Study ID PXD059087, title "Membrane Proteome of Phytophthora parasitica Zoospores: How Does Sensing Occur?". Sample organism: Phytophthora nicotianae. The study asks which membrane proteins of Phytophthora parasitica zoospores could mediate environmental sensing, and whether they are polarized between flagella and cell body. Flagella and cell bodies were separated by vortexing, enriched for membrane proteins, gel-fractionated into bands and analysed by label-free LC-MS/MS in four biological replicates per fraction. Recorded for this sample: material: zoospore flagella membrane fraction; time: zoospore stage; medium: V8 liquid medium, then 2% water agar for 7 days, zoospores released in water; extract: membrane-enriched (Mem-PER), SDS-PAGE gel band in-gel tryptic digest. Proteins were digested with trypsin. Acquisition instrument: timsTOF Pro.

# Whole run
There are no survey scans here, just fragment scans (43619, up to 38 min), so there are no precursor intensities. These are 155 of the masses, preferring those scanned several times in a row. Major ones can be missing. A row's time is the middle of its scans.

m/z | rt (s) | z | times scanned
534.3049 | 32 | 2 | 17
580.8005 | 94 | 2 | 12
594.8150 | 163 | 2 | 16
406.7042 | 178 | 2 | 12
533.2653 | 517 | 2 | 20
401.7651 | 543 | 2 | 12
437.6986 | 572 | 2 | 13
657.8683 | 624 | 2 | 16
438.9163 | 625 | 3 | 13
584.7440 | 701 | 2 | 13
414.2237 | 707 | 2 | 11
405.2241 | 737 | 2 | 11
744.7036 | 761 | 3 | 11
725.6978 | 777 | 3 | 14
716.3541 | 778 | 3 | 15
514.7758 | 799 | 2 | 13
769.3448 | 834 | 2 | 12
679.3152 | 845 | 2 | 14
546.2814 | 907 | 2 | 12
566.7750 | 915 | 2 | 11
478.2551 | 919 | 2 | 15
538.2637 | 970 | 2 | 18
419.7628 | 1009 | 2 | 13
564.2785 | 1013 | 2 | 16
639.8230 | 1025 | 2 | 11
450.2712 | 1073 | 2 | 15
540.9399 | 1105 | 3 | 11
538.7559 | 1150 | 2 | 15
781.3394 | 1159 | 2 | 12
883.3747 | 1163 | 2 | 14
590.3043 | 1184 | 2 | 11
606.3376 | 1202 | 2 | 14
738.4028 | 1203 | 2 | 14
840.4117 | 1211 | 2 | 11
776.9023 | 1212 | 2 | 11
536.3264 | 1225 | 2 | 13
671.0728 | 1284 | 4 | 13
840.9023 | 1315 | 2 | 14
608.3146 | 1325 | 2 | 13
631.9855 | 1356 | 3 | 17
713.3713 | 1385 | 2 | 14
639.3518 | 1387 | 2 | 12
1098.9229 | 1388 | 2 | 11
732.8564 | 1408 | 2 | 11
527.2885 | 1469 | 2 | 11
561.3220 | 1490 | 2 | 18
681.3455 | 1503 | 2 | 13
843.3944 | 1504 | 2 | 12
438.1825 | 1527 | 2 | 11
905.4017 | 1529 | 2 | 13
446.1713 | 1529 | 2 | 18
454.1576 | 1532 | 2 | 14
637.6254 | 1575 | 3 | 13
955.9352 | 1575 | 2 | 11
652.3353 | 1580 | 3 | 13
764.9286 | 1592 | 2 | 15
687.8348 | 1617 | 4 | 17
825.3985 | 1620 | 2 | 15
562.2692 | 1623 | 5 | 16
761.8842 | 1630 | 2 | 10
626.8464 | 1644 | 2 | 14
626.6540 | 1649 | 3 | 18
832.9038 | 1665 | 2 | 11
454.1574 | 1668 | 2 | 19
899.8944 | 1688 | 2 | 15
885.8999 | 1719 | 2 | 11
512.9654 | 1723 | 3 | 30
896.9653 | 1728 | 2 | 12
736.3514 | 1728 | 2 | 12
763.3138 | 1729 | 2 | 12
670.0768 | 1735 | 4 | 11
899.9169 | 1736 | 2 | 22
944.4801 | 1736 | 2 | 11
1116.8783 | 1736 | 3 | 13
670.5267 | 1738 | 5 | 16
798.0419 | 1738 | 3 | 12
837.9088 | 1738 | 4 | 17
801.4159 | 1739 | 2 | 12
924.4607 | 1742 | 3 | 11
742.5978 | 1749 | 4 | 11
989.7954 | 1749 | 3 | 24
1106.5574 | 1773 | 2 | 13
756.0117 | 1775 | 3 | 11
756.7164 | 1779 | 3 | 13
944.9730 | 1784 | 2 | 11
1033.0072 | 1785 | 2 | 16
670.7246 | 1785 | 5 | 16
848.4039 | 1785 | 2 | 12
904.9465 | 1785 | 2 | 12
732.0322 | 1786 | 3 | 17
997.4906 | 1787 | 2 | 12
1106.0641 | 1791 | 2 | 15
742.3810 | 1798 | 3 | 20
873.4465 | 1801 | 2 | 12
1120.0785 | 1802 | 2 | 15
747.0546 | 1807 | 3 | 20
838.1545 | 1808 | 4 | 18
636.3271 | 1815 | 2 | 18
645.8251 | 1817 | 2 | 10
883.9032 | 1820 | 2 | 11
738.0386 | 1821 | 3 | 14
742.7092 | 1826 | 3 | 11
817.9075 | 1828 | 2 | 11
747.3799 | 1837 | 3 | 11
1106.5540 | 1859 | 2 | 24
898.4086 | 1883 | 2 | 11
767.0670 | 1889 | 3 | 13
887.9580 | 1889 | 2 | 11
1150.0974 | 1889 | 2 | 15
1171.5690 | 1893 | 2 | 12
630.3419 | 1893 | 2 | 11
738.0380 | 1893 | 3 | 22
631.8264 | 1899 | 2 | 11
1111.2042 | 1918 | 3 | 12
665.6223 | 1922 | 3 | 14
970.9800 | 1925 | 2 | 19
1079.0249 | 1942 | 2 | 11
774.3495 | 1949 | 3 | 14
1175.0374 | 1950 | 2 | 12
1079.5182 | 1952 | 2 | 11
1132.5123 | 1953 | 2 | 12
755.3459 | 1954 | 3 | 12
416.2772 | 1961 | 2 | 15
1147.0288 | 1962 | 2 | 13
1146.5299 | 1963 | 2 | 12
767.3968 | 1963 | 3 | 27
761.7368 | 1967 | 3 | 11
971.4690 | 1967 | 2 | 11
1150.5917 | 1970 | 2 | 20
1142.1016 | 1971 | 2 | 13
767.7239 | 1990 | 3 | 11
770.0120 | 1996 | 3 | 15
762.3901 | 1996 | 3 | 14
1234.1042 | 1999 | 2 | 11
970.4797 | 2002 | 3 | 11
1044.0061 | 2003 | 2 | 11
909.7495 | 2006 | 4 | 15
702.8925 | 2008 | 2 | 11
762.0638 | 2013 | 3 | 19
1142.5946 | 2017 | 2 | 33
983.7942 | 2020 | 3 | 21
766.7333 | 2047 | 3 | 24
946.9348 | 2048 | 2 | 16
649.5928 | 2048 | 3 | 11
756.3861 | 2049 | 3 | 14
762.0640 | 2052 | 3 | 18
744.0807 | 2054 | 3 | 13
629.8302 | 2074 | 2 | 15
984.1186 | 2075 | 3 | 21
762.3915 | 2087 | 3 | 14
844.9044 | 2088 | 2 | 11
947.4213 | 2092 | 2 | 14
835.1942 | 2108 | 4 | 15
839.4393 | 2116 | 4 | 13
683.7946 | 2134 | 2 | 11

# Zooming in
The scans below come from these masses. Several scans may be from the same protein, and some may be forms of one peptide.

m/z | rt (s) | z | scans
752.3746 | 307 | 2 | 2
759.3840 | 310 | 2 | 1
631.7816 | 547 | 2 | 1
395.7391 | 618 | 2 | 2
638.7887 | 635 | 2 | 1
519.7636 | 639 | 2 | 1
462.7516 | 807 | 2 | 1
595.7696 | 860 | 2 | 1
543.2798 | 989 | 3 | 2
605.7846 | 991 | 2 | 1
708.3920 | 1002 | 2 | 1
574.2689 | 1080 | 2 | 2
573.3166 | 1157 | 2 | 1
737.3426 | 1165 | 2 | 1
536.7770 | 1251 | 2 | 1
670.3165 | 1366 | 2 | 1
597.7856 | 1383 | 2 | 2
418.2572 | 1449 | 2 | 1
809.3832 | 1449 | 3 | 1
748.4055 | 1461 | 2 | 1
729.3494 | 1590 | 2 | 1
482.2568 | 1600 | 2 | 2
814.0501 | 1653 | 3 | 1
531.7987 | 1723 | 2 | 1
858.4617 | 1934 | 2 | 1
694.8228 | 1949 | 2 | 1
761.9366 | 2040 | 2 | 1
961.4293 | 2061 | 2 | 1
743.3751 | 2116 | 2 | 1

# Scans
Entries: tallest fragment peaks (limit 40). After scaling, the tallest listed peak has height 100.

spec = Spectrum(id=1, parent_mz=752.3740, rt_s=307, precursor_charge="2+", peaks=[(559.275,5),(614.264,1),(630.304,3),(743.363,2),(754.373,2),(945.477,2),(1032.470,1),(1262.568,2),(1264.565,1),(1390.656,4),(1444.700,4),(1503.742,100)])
Proposed peptide: IKETC(+57.02)ELAPGEEK
Probability: 90%
From: Uncharacterized protein (AM587_10012498, A0A0W8CJX2)
Interpreted peaks: {"559.28": "y5", "743.36": "precursor-H2O++", "945.48": "b8", "1032.47": "y9", "1262.57": "y11", "1390.66": "y12", "1503.74": "precursor"}

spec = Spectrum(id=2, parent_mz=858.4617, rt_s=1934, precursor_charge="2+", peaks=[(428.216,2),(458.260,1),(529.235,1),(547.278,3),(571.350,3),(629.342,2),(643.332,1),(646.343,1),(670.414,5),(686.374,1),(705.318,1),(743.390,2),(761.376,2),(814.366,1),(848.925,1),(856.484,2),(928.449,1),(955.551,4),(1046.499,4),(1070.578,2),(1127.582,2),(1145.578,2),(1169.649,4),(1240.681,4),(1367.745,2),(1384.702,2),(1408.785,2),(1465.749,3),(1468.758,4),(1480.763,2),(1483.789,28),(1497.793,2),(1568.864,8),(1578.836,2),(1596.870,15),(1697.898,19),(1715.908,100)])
Proposed peptide: IKESIVGEVDVAQDLT
Probability: 99%
From: Alpha-soluble NSF attachment protein (AM587_10001941, W2NE90)
Interpreted peaks: {"428.22": "int AQDL", "458.26": "b4", "547.28": "y5", "571.35": "b5", "646.34": "y6", "670.41": "b6", "761.38": "y7", "856.48": "b8", "955.55": "b9", "1046.50": "y10", "1070.58": "b10", "1127.58": "y11-H2O", "1145.58": "y11", "1169.65": "b11", "1240.68": "b12", "1465.75": "b14-H2O", "1483.79": "b14", "1568.86": "a15", "1578.84": "b15-H2O", "1596.87": "b15", "1715.91": "precursor"}

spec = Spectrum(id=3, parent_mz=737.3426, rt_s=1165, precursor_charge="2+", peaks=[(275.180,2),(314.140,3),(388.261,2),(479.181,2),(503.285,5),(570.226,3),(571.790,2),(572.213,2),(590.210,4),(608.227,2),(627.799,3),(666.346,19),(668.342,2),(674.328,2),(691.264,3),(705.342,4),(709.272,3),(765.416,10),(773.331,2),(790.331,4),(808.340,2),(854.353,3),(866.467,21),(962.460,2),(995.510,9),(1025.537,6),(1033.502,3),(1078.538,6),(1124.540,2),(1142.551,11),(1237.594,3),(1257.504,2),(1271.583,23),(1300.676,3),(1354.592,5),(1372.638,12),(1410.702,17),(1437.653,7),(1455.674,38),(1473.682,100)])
Proposed peptide: TTEM(+15.99)ETVYDLGAK
Probability: 99%
From: RuvB-like helicase (L915_08389, W2J4J4)
Interpreted peaks: {"314.14": "b3-H2O", "388.26": "y4", "479.18": "b4", "503.29": "y5", "590.21": "b5-H2O", "608.23": "b5", "666.35": "y6", "691.26": "b6-H2O", "705.34": "precursor-CH4SO++", "709.27": "b6", "765.42": "y7", "790.33": "b7-H2O", "808.34": "b7", "866.47": "y8", "995.51": "y9", "1124.54": "y10-H2O", "1142.55": "y10", "1271.58": "y11", "1372.64": "y12", "1473.68": "precursor"}

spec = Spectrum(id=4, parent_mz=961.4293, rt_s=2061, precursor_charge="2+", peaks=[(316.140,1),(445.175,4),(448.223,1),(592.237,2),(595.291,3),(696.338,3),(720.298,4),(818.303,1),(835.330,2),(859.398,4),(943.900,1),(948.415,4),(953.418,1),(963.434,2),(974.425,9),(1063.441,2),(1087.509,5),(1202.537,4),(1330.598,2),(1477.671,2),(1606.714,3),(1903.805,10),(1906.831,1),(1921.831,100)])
Proposed peptide: WEEFQDIDYTFADSR
Probability: 90%
From: Alpha-soluble NSF attachment protein (AM587_10001941, W2NE90)
Interpreted peaks: {"445.18": "b3", "448.22": "y4", "592.24": "b4", "595.29": "y5", "696.34": "y6", "720.30": "b5", "818.30": "b6-NH3", "835.33": "b6", "859.40": "y7", "948.42": "b7", "974.43": "y8", "1063.44": "b8", "1087.51": "y9", "1202.54": "y10", "1330.60": "y11", "1477.67": "y12", "1606.71": "y13", "1921.83": "precursor"}

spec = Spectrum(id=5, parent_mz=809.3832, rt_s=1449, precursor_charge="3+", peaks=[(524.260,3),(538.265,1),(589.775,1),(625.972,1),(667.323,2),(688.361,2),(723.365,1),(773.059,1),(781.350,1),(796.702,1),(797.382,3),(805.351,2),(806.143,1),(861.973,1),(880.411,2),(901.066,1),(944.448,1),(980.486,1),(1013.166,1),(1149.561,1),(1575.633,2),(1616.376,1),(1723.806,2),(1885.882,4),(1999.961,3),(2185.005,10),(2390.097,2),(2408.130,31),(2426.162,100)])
Proposed peptide: QIGEIYEQQDNKEEALEAYR
Probability: 90%
From: Alpha-soluble NSF attachment protein (AM587_10001941, W2NE90)
Interpreted peaks: {"538.27": "y4", "797.38": "y13++", "944.45": "b8-NH3", "980.49": "y8", "1149.56": "y19++", "1885.88": "y15", "1999.96": "b17-H2O", "2185.01": "y18", "2426.16": "precursor"}

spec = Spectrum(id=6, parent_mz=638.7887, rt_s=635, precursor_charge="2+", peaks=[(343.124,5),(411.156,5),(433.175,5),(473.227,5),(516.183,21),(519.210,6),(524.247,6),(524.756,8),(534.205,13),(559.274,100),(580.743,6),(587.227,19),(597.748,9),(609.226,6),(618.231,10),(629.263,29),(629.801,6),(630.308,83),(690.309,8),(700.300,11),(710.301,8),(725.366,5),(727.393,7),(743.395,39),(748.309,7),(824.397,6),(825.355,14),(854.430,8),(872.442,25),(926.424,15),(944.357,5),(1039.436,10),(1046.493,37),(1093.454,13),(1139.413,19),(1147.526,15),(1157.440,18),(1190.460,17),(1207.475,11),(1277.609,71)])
Proposed peptide: ETC(+71.04)ELAPGEEK
Probability: 90%
From: Uncharacterized protein (AM587_10012498, A0A0W8CJX2)
Interpreted peaks: {"516.18": "b4-H2O", "559.27": "y5", "629.26": "b5-H2O", "630.31": "y6", "700.30": "b6-H2O", "743.40": "y7", "854.43": "y8-H2O", "872.44": "y8", "1046.49": "y9", "1147.53": "y10"}

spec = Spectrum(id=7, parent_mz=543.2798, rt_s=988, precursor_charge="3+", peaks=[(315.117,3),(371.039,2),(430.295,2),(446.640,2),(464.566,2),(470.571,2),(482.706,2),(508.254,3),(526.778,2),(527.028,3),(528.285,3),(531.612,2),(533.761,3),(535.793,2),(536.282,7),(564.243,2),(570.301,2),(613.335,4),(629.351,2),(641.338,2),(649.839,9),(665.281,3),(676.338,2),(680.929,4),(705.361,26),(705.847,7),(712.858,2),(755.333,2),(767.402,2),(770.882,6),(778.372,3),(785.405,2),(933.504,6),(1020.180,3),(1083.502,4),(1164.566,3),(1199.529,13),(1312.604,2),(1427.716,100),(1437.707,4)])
Proposed peptide: SLEVEHSTNSNLLGK
Probability: 60%
From: Uncharacterized protein (AM587_10012498, A0A0W8CJX2), if the peptide is right
Interpreted peaks: {"526.78": "y10-H2O++", "535.79": "y10++", "649.84": "y12++", "705.36": "y13-H2O++", "705.85": "y13-NH3++", "712.86": "b13++", "933.50": "y9", "1427.72": "y13"}

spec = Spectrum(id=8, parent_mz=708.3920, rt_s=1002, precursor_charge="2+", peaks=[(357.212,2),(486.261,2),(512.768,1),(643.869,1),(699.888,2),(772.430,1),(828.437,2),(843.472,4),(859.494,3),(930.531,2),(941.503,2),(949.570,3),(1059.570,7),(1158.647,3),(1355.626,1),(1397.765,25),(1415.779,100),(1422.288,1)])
Proposed peptide: EKVEAGDVITINK
Probability: 99%
From: RuvB-like helicase (L915_08389, W2J4J4)
Interpreted peaks: {"357.21": "b3", "486.26": "b4", "512.77": "b10-H2O++", "643.87": "y12++", "699.89": "precursor-NH3++", "859.49": "y8", "930.53": "y9", "941.50": "b9", "1059.57": "y10", "1158.65": "y11", "1415.78": "precursor"}

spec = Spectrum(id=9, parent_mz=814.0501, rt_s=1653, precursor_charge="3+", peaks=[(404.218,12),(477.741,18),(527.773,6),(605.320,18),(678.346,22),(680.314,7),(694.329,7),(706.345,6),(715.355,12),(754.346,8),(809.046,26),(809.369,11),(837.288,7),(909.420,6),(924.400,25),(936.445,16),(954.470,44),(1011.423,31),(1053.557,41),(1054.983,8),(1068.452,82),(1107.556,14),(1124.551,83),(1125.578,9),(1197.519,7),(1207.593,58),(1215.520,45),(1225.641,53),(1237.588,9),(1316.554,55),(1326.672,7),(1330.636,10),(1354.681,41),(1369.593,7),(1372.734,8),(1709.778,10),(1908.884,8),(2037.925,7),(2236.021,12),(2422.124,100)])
Proposed peptide: NSTSHQVTVVATFGSDEFEAEGK
Probability: 90%
From: Uncharacterized protein (AM587_10012498, A0A0W8CJX2)
Interpreted peaks: {"404.22": "y4", "477.74": "b9++", "678.35": "b13-NH3++", "680.31": "y6", "706.35": "b14-H2O++", "715.36": "b14++", "754.35": "b7", "809.37": "y7", "924.40": "y8", "936.45": "b9-H2O", "954.47": "b9", "1011.42": "y9", "1068.45": "y10", "1107.56": "b11-NH3", "1124.55": "b11", "1197.52": "y11-H2O", "1207.59": "b12-H2O", "1215.52": "y11", "1225.64": "b12", "1316.55": "y12", "1354.68": "b13-H2O", "1369.59": "y13-H2O"}

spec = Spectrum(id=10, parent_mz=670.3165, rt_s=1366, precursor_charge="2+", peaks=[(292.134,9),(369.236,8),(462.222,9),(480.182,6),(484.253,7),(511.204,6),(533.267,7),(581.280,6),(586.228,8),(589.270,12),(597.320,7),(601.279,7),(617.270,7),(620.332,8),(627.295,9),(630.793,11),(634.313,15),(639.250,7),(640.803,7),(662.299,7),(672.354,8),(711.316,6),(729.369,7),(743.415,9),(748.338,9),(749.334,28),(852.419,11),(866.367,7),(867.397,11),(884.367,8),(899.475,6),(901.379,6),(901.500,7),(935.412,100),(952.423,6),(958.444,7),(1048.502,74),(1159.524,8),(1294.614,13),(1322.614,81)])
Proposed peptide: YQIWDTAGQ(+0.98)EK
Probability: 95%
From: Uncharacterized protein (L915_04619, W2JG02)
Interpreted peaks: {"292.13": "b2", "462.22": "y4", "533.27": "y5", "617.27": "y6-NH3", "634.31": "y6", "749.33": "y7", "935.41": "b8", "1048.50": "y9", "1159.52": "y10-NH3"}

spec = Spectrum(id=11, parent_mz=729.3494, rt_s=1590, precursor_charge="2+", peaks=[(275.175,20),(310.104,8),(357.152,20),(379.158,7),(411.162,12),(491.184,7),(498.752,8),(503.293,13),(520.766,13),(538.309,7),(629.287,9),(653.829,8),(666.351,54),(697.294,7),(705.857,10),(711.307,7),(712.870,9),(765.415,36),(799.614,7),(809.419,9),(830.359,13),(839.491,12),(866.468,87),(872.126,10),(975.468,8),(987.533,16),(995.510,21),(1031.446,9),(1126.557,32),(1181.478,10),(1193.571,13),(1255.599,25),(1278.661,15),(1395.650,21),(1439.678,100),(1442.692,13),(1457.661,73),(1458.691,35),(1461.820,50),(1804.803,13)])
Against scan 3, this peptide measures about 15.99 Da lighter. Shared peaks include scan 3's y5, y6, y7, y8 and y9. Moved by the same mass: that scan's y10 to 1126.56, y11 to 1255.60.
Proposed peptide: TTEMETVYDLGAK
Probability: 99%
From: RuvB-like helicase (L915_08389, W2J4J4)
Interpreted peaks: {"275.18": "y3", "491.18": "int TEME", "503.29": "y5", "666.35": "y6", "765.42": "y7", "866.47": "y8", "995.51": "y9", "1126.56": "y10", "1255.60": "y11"}

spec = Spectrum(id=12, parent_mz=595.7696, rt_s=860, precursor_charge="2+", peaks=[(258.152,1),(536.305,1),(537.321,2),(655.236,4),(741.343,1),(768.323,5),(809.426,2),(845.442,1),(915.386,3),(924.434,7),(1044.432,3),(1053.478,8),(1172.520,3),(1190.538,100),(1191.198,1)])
Proposed peptide: HEDASDLFEK
Probability: 99%
From: Alpha-soluble NSF attachment protein (AM587_10001941, W2NE90)
Interpreted peaks: {"536.31": "y4", "655.24": "b6", "768.32": "b7", "915.39": "b8", "924.43": "y8", "1044.43": "b9", "1053.48": "y9", "1190.54": "precursor"}

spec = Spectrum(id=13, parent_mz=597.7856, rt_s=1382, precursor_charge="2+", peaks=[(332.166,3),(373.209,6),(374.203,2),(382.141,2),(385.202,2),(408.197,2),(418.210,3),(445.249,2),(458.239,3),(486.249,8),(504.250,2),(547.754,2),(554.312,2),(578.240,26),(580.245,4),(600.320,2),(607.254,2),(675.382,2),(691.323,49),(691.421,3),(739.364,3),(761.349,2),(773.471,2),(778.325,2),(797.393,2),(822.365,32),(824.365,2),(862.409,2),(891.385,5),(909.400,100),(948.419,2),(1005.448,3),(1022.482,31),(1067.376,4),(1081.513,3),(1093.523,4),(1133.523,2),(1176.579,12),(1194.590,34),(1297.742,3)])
Proposed peptide: TAISMLC(+57.02)DAGR
Probability: 99%
From: Alpha-soluble NSF attachment protein (AM587_10001941, W2NE90)
Interpreted peaks: {"332.17": "int ISM", "373.21": "b4", "418.21": "y4", "445.25": "int ISML", "486.25": "b5-H2O", "504.25": "b5", "578.24": "y5", "691.32": "y6", "822.37": "y7", "891.39": "y8-H2O", "909.40": "y8", "1005.45": "y9-NH3", "1022.48": "y9", "1093.52": "y10"}

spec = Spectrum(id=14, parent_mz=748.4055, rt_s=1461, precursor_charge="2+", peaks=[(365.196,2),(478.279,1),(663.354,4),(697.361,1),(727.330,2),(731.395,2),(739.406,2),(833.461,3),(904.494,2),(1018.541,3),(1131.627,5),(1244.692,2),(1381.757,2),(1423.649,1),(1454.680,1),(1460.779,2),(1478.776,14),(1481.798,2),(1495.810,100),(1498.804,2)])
Proposed peptide: NHLLNAGIC(+57.02)ALATK
Probability: 99%
From: Alpha-soluble NSF attachment protein (AM587_10001941, W2NE90)
Interpreted peaks: {"365.20": "b3", "478.28": "b4", "663.35": "b6", "739.41": "precursor-H2O++", "833.46": "b8", "904.49": "y9", "1018.54": "y10", "1131.63": "y11", "1244.69": "y12", "1381.76": "y13", "1495.81": "precursor"}

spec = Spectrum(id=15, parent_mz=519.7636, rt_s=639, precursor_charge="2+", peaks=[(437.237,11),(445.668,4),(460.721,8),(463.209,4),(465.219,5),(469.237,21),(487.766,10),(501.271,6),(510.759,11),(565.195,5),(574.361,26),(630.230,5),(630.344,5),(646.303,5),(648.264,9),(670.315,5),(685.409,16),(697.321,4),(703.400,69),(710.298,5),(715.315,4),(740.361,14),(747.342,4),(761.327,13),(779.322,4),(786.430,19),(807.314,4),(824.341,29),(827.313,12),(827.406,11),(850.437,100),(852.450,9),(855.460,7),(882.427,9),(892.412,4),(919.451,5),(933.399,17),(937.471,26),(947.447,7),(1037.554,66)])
Proposed peptide: TSM(+15.99)ESNLLK
Probability: 99%
From: Alpha-soluble NSF attachment protein (AM587_10001941, W2NE90)
Interpreted peaks: {"437.24": "y8-CH4SO++", "460.72": "y8-NH3++", "469.24": "y8++", "487.77": "precursor-CH4SO++", "510.76": "precursor-H2O++", "574.36": "y5", "703.40": "y6", "779.32": "b7", "850.44": "y7", "892.41": "b8", "919.45": "y8-H2O", "937.47": "y8"}

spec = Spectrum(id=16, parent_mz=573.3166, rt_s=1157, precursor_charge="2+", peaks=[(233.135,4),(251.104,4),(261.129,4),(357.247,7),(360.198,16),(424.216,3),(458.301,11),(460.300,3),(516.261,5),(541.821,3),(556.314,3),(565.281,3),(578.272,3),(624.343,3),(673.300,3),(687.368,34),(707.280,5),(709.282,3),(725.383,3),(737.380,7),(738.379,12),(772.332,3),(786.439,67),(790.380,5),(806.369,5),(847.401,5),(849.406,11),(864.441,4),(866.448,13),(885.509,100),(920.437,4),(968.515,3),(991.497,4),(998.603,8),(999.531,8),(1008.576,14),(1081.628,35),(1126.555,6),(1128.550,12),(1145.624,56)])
Proposed peptide: M(+15.99)IVVNDTPIK
Probability: 99%
From: Uncharacterized protein (L915_04619, W2JG02)
Interpreted peaks: {"233.14": "a2", "261.13": "b2", "357.25": "y3", "360.20": "b3", "458.30": "y4", "624.34": "b6-CH4SO", "687.37": "y6", "786.44": "y7", "885.51": "y8", "998.60": "y9", "999.53": "b9"}

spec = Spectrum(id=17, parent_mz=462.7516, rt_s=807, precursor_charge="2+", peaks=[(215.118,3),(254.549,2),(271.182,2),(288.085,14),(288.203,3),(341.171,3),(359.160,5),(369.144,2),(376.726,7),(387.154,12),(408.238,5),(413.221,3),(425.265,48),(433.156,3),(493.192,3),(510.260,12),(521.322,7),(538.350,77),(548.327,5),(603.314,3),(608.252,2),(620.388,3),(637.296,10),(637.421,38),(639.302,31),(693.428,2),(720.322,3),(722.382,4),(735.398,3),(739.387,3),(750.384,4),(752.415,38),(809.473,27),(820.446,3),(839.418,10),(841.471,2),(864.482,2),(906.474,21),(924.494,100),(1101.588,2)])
Proposed peptide: DGDVIHIR
Probability: 99%
From: Guanylate cyclase domain-containing protein (L916_03424, W2JJX5)
Interpreted peaks: {"271.18": "y2-NH3", "288.09": "b3", "288.20": "y2", "359.16": "a4", "369.14": "b4-H2O", "376.73": "y6++", "387.15": "b4", "408.24": "y3-NH3", "425.27": "y3", "521.32": "y4-NH3", "538.35": "y4", "620.39": "y5-NH3", "637.30": "b6", "637.42": "y5", "750.38": "b7", "809.47": "y7", "924.49": "precursor"}

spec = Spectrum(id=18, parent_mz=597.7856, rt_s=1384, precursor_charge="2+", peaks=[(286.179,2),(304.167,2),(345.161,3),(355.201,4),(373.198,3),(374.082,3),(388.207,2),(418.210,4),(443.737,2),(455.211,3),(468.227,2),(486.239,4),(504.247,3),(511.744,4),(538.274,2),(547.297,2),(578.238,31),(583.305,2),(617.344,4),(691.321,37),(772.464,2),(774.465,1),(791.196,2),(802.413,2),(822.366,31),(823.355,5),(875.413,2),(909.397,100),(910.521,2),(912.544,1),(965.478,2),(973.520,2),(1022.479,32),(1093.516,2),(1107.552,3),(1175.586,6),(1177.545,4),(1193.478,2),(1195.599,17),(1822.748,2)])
The same precursor as scan 13 and at about the same time. Shared peaks include scan 13's b5, y4, y5, y6, y7, y8, y9 and y10.
Proposed peptide: TAISMLC(+57.02)DAGR
Probability: 99%
From: Alpha-soluble NSF attachment protein (AM587_10001941, W2NE90)
Interpreted peaks: {"286.18": "b3", "355.20": "b4-H2O", "418.21": "y4", "486.24": "b5-H2O", "504.25": "b5", "511.74": "y9++", "578.24": "y5", "617.34": "b6", "691.32": "y6", "822.37": "y7", "909.40": "y8", "1022.48": "y9", "1093.52": "y10"}

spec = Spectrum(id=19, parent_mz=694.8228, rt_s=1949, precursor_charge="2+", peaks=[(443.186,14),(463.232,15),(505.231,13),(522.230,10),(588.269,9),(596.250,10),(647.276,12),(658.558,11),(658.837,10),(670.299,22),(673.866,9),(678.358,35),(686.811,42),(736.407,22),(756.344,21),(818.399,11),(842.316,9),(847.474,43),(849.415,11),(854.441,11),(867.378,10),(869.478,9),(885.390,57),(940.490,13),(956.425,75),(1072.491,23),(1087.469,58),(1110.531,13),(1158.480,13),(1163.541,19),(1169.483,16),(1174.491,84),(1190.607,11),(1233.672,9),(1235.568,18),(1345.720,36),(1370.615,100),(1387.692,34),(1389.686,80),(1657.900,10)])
Proposed peptide: TLSMAEYMEWK
Probability: 95%
From: Guanylate cyclase domain-containing protein (L916_03424, W2JJX5)
Interpreted peaks: {"756.34": "y5", "867.38": "y6-H2O", "885.39": "y6", "956.43": "y7", "1087.47": "y8", "1174.49": "y9"}

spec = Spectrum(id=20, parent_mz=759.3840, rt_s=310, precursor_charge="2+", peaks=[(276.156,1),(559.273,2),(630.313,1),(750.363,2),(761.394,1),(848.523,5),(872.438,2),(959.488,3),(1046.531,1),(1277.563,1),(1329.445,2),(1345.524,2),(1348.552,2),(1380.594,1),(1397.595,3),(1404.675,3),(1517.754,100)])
Proposed peptide: IKETC(+71.04)ELAPGEEK
Probability: 35%
From: Uncharacterized protein (AM587_10012498, A0A0W8CJX2), if the peptide is right
Interpreted peaks: {"276.16": "y2", "559.27": "y5", "630.31": "y6", "872.44": "y8", "959.49": "b8", "1404.68": "y12", "1517.75": "precursor"}

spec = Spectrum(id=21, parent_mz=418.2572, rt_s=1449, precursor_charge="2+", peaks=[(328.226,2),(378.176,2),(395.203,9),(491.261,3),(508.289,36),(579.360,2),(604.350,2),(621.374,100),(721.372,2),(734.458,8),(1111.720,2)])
Proposed peptide: TLLLGYR
Probability: 99%
From: Guanylate cyclase domain-containing protein (L916_03424, W2JJX5)
Interpreted peaks: {"328.23": "b3", "378.18": "y3-NH3", "395.20": "y3", "491.26": "y4-NH3", "508.29": "y4", "604.35": "y5-NH3", "621.37": "y5", "734.46": "y6"}

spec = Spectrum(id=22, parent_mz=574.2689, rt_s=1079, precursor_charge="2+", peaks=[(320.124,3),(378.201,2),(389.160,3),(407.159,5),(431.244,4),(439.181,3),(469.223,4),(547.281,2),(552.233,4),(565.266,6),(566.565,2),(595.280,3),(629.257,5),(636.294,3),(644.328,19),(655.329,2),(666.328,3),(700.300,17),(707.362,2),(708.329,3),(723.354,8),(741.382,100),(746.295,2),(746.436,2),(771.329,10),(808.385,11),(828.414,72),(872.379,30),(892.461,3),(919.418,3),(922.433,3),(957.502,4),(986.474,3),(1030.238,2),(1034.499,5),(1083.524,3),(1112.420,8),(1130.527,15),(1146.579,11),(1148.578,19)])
Proposed peptide: DGFSPPEDGVK
Probability: 90%
From: MRH domain-containing protein (AM588_10009421, A0A0W8DUG8)
Interpreted peaks: {"320.12": "b3", "407.16": "b4", "547.28": "y5", "565.27": "precursor-H2O++", "644.33": "y6", "741.38": "y7", "828.41": "y8"}
Probable second peptide in the scan: YLTAAC(+57.02)M(+15.99)FR, 2+, precursor 574.77. Ions: y3 469.22, y4 629.26, y6 771.33, y7 872.38

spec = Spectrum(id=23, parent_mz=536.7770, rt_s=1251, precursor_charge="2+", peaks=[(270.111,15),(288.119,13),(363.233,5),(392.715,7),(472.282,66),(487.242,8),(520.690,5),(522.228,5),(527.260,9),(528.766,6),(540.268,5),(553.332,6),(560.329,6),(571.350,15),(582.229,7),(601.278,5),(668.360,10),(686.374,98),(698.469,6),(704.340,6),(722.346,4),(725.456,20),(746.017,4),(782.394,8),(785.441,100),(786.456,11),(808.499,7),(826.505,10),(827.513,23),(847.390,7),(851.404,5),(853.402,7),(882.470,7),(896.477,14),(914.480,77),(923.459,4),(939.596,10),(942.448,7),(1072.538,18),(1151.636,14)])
Proposed peptide: GTEVDVPDIK
Probability: 99%
From: RuvB-like helicase (L915_08389, W2J4J4)
Interpreted peaks: {"270.11": "b3-H2O", "288.12": "b3", "472.28": "y4", "553.33": "y5-H2O", "571.35": "y5", "601.28": "b6", "668.36": "y6-H2O", "686.37": "y6", "785.44": "y7", "896.48": "y8-H2O", "914.48": "y8"}

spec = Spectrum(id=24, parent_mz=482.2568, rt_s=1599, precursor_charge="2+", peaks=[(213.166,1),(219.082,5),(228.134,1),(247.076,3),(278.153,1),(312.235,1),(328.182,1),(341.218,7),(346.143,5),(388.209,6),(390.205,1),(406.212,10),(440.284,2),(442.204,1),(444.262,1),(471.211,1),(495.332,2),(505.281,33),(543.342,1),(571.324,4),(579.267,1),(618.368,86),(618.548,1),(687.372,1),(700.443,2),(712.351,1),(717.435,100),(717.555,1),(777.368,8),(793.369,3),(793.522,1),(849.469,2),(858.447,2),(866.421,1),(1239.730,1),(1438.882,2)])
Proposed peptide: DMVLVQMK
Probability: 99%
From: Alpha-soluble NSF attachment protein (AM587_10001941, W2NE90)
Interpreted peaks: {"219.08": "a2", "228.13": "int VQ", "247.08": "b2", "278.15": "y2", "341.22": "int LVQ", "346.14": "b3", "406.21": "y3", "440.28": "int VLVQ", "505.28": "y4", "618.37": "y5", "717.44": "y6"}

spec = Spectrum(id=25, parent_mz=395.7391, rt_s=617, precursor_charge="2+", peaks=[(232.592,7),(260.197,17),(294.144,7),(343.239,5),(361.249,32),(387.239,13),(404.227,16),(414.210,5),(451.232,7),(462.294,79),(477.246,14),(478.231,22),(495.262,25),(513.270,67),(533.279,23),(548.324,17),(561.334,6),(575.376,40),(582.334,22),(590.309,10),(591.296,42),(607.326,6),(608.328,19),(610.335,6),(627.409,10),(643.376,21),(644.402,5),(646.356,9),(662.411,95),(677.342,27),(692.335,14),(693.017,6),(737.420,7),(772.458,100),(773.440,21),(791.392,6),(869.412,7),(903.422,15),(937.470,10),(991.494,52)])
Proposed peptide: QSLTTLK
Probability: 99%
From: Uncharacterized protein (L915_04619, W2JG02)
Interpreted peaks: {"260.20": "y2", "343.24": "y3-H2O", "361.25": "y3", "462.29": "y4", "513.27": "b5-H2O", "575.38": "y5", "644.40": "y6-H2O", "662.41": "y6"}

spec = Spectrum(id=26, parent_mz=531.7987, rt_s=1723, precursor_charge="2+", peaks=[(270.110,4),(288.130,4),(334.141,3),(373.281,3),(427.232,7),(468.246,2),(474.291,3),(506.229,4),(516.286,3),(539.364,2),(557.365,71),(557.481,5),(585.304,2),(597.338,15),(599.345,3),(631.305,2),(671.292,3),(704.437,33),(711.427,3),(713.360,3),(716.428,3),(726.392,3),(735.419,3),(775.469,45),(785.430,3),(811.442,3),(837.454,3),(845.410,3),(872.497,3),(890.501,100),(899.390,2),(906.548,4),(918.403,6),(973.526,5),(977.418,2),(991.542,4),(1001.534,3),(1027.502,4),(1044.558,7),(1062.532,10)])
Proposed peptide: ATDAFPSLIK
Probability: 99%
From: Guanylate cyclase domain-containing protein (L916_03424, W2JJX5)
Interpreted peaks: {"270.11": "b3-H2O", "334.14": "int DAF", "373.28": "y3", "506.23": "b5", "539.36": "y5-H2O", "557.37": "y5", "704.44": "y6", "775.47": "y7", "872.50": "y8-H2O", "890.50": "y8", "973.53": "y9-H2O", "991.54": "y9"}

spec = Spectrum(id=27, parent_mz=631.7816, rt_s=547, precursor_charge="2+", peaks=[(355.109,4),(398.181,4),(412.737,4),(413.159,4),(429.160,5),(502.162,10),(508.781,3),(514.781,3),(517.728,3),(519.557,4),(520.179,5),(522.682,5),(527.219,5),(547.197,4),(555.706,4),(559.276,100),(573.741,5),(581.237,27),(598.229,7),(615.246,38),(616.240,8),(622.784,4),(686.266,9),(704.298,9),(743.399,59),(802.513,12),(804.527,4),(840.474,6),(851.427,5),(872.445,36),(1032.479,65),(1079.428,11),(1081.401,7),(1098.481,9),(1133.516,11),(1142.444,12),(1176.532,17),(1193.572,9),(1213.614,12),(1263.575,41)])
Compared with scan 6, the neutral mass is about 14.01 Da lighter. The peaks in common include that scan's y5, y7 and y8. Moved by the same mass: that scan's y9 to 1032.48, y10 to 1133.52.
Proposed peptide: ETC(+57.02)ELAPGEEK
Probability: 99%
From: Uncharacterized protein (AM587_10012498, A0A0W8CJX2)
Interpreted peaks: {"502.16": "b4-H2O", "520.18": "b4", "559.28": "y5", "615.25": "b5-H2O", "622.78": "precursor-H2O++", "704.30": "b6", "743.40": "y7", "872.45": "y8", "1032.48": "y9", "1133.52": "y10"}

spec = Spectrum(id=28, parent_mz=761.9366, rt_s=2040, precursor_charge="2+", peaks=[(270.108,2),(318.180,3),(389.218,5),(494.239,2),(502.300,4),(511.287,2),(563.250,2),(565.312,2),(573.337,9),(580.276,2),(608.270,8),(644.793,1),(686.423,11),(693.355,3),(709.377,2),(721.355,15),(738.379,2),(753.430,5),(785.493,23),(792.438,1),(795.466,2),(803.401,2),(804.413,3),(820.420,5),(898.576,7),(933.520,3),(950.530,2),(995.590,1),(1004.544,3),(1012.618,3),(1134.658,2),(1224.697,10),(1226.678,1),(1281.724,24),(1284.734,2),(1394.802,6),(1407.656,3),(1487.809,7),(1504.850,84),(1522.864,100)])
Proposed peptide: QLGPDNIVIAIAGNK
Probability: 99%
From: Uncharacterized protein (L915_04619, W2JG02)
Interpreted peaks: {"270.11": "int GPD", "318.18": "y3", "389.22": "y4", "502.30": "y5", "573.34": "y6", "608.27": "b6-NH3", "686.42": "y7", "721.36": "b7-NH3", "738.38": "b7", "753.43": "precursor-NH3++", "785.49": "y8", "820.42": "b8-NH3", "898.58": "y9", "933.52": "b9-NH3", "950.53": "b9", "995.59": "y10-NH3", "1004.54": "b10-NH3", "1012.62": "y10", "1134.66": "b11", "1224.70": "y12", "1281.72": "y13", "1394.80": "y14", "1522.86": "precursor"}

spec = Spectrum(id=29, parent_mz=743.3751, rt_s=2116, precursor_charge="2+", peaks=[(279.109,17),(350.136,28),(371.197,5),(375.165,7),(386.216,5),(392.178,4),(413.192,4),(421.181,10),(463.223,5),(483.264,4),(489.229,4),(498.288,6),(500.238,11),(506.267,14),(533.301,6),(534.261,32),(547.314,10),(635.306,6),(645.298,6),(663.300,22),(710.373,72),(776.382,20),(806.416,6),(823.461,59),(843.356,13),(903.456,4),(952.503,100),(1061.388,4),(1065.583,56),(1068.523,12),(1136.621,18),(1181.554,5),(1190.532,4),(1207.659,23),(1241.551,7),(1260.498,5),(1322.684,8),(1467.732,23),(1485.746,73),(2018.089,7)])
Proposed peptide: YDAALEIYESIAK
Probability: 99%
From: Alpha-soluble NSF attachment protein (AM587_10001941, W2NE90)
Interpreted peaks: {"350.14": "b3", "533.30": "y9++", "534.26": "b5", "547.31": "y5", "635.31": "a6", "645.30": "b6-H2O", "663.30": "b6", "710.37": "y6", "776.38": "b7", "823.46": "y7", "952.50": "y8", "1065.58": "y9", "1136.62": "y10", "1207.66": "y11", "1322.68": "y12", "1485.75": "precursor"}

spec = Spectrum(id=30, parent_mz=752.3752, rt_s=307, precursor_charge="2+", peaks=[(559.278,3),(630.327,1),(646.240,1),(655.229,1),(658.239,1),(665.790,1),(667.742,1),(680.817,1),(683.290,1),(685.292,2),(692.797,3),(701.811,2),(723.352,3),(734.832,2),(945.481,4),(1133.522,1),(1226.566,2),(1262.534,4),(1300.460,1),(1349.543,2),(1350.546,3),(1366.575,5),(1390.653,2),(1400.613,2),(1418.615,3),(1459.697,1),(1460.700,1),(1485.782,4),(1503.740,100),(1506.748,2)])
Same precursor as scan 1 and at about the same time. Shared peaks include scan 1's b8, y5 and y12.
Proposed peptide: IKETC(+57.02)ELAPGEEK
Probability: 90%
From: Uncharacterized protein (AM587_10012498, A0A0W8CJX2)
Interpreted peaks: {"559.28": "y5", "945.48": "b8", "1133.52": "y10", "1390.65": "y12", "1503.74": "precursor"}

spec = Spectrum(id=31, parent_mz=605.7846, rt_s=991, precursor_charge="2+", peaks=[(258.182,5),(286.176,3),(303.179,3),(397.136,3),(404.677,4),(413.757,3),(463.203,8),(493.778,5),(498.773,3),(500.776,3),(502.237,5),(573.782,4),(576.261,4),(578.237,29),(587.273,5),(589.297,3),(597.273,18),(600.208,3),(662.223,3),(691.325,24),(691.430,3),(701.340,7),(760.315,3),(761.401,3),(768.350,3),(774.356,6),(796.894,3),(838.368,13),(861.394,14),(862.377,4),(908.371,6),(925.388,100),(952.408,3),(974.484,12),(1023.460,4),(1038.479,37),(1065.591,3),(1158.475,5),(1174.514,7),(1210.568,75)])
Compared with scan 13, this peptide measures about 16.00 Da heavier. Shared peaks include that scan's y5 and y6. Shifted by that mass: that scan's y7 to 838.37, y8 to 925.39, y9 to 1038.48.
Proposed peptide: TAISM(+15.99)LC(+57.02)DAGR
Probability: 99%
From: Alpha-soluble NSF attachment protein (AM587_10001941, W2NE90)
Interpreted peaks: {"258.18": "a3", "286.18": "b3", "303.18": "y3", "463.20": "y8++", "502.24": "b5-H2O", "573.78": "precursor-CH4SO++", "578.24": "y5", "597.27": "precursor-NH3++", "691.33": "y6", "774.36": "y7-CH4SO", "838.37": "y7", "861.39": "y8-CH4SO", "908.37": "b8", "925.39": "y8", "1038.48": "y9", "1210.57": "precursor"}

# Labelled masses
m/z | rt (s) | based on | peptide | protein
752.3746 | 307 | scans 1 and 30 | IKETC(+57.02)ELAPGEEK | Uncharacterized protein (A0A0W8CJX2)
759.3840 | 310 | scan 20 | IKETC(+71.04)ELAPGEEK (only a guess) | Uncharacterized protein (A0A0W8CJX2), if the peptide is right
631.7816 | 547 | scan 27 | ETC(+57.02)ELAPGEEK | Uncharacterized protein (A0A0W8CJX2)
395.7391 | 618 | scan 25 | QSLTTLK | Uncharacterized protein (W2JG02)
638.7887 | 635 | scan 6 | ETC(+71.04)ELAPGEEK | Uncharacterized protein (A0A0W8CJX2)
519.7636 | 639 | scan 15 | TSM(+15.99)ESNLLK | Alpha-soluble NSF attachment protein (W2NE90)
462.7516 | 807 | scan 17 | DGDVIHIR | Guanylate cyclase domain-containing protein (W2JJX5)
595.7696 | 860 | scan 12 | HEDASDLFEK | Alpha-soluble NSF attachment protein (W2NE90)
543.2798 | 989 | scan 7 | SLEVEHSTNSNLLGK (uncertain) | Uncharacterized protein (A0A0W8CJX2), if the peptide is right
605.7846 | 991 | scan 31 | TAISM(+15.99)LC(+57.02)DAGR | Alpha-soluble NSF attachment protein (W2NE90)
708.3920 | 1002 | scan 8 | EKVEAGDVITINK | RuvB-like helicase (W2J4J4)
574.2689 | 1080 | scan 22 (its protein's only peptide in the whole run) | DGFSPPEDGVK | MRH domain-containing protein (A0A0W8DUG8) (rests on one peptide)
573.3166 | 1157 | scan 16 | M(+15.99)IVVNDTPIK | Uncharacterized protein (W2JG02)
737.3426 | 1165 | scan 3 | TTEM(+15.99)ETVYDLGAK | RuvB-like helicase (W2J4J4)
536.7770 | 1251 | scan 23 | GTEVDVPDIK | RuvB-like helicase (W2J4J4)
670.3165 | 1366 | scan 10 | YQIWDTAGQ(+0.98)EK | Uncharacterized protein (W2JG02)
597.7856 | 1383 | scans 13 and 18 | TAISMLC(+57.02)DAGR | Alpha-soluble NSF attachment protein (W2NE90)
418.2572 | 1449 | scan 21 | TLLLGYR | Guanylate cyclase domain-containing protein (W2JJX5)
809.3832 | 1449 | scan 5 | QIGEIYEQQDNKEEALEAYR | Alpha-soluble NSF attachment protein (W2NE90)
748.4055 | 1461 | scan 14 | NHLLNAGIC(+57.02)ALATK | Alpha-soluble NSF attachment protein (W2NE90)
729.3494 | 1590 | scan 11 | TTEMETVYDLGAK | RuvB-like helicase (W2J4J4)
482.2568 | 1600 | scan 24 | DMVLVQMK | Alpha-soluble NSF attachment protein (W2NE90)
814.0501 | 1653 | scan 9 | NSTSHQVTVVATFGSDEFEAEGK | Uncharacterized protein (A0A0W8CJX2)
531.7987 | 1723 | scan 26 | ATDAFPSLIK | Guanylate cyclase domain-containing protein (W2JJX5)
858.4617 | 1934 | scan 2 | IKESIVGEVDVAQDLT | Alpha-soluble NSF attachment protein (W2NE90)
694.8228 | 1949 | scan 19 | TLSMAEYMEWK | Guanylate cyclase domain-containing protein (W2JJX5)
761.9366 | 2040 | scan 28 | QLGPDNIVIAIAGNK | Uncharacterized protein (W2JG02)
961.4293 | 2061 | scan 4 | WEEFQDIDYTFADSR | Alpha-soluble NSF attachment protein (W2NE90)
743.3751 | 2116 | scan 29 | YDAALEIYESIAK | Alpha-soluble NSF attachment protein (W2NE90)

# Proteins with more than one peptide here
- Scans 1, 6, 9, 27 and 30: 3 peptides of Uncharacterized protein (AM587_10012498, A0A0W8CJX2). These scans cover residues 46-68 and 71-83 of its 152 residues. Scans 7 and 20 may belong here too.
- Scans 2, 4, 5, 12, 13, 14, 15, 18, 24, 29 and 31: 9 peptides of Alpha-soluble NSF attachment protein (AM587_10001941, W2NE90). These scans cover residues 33-42, 101-111, 121-140, 172-193, 198-234 and 278-293 of its 293 residues.
- Scans 3, 8, 11 and 23: 3 peptides of RuvB-like helicase (L915_08389, W2J4J4). These scans cover residues 189-201, 209-221 and 442-451 of its 490 residues.
- Scans 10, 16, 25 and 28: 4 peptides of Uncharacterized protein (L915_04619, W2JG02). These scans cover residues 97-117, 142-148 and 156-170 of its 245 residues.
- Scans 17, 19, 21 and 26: 4 peptides of Guanylate cyclase domain-containing protein (L916_03424, W2JJX5). These scans cover residues 692-701, 731-738 and 845-862 of its 2628 residues.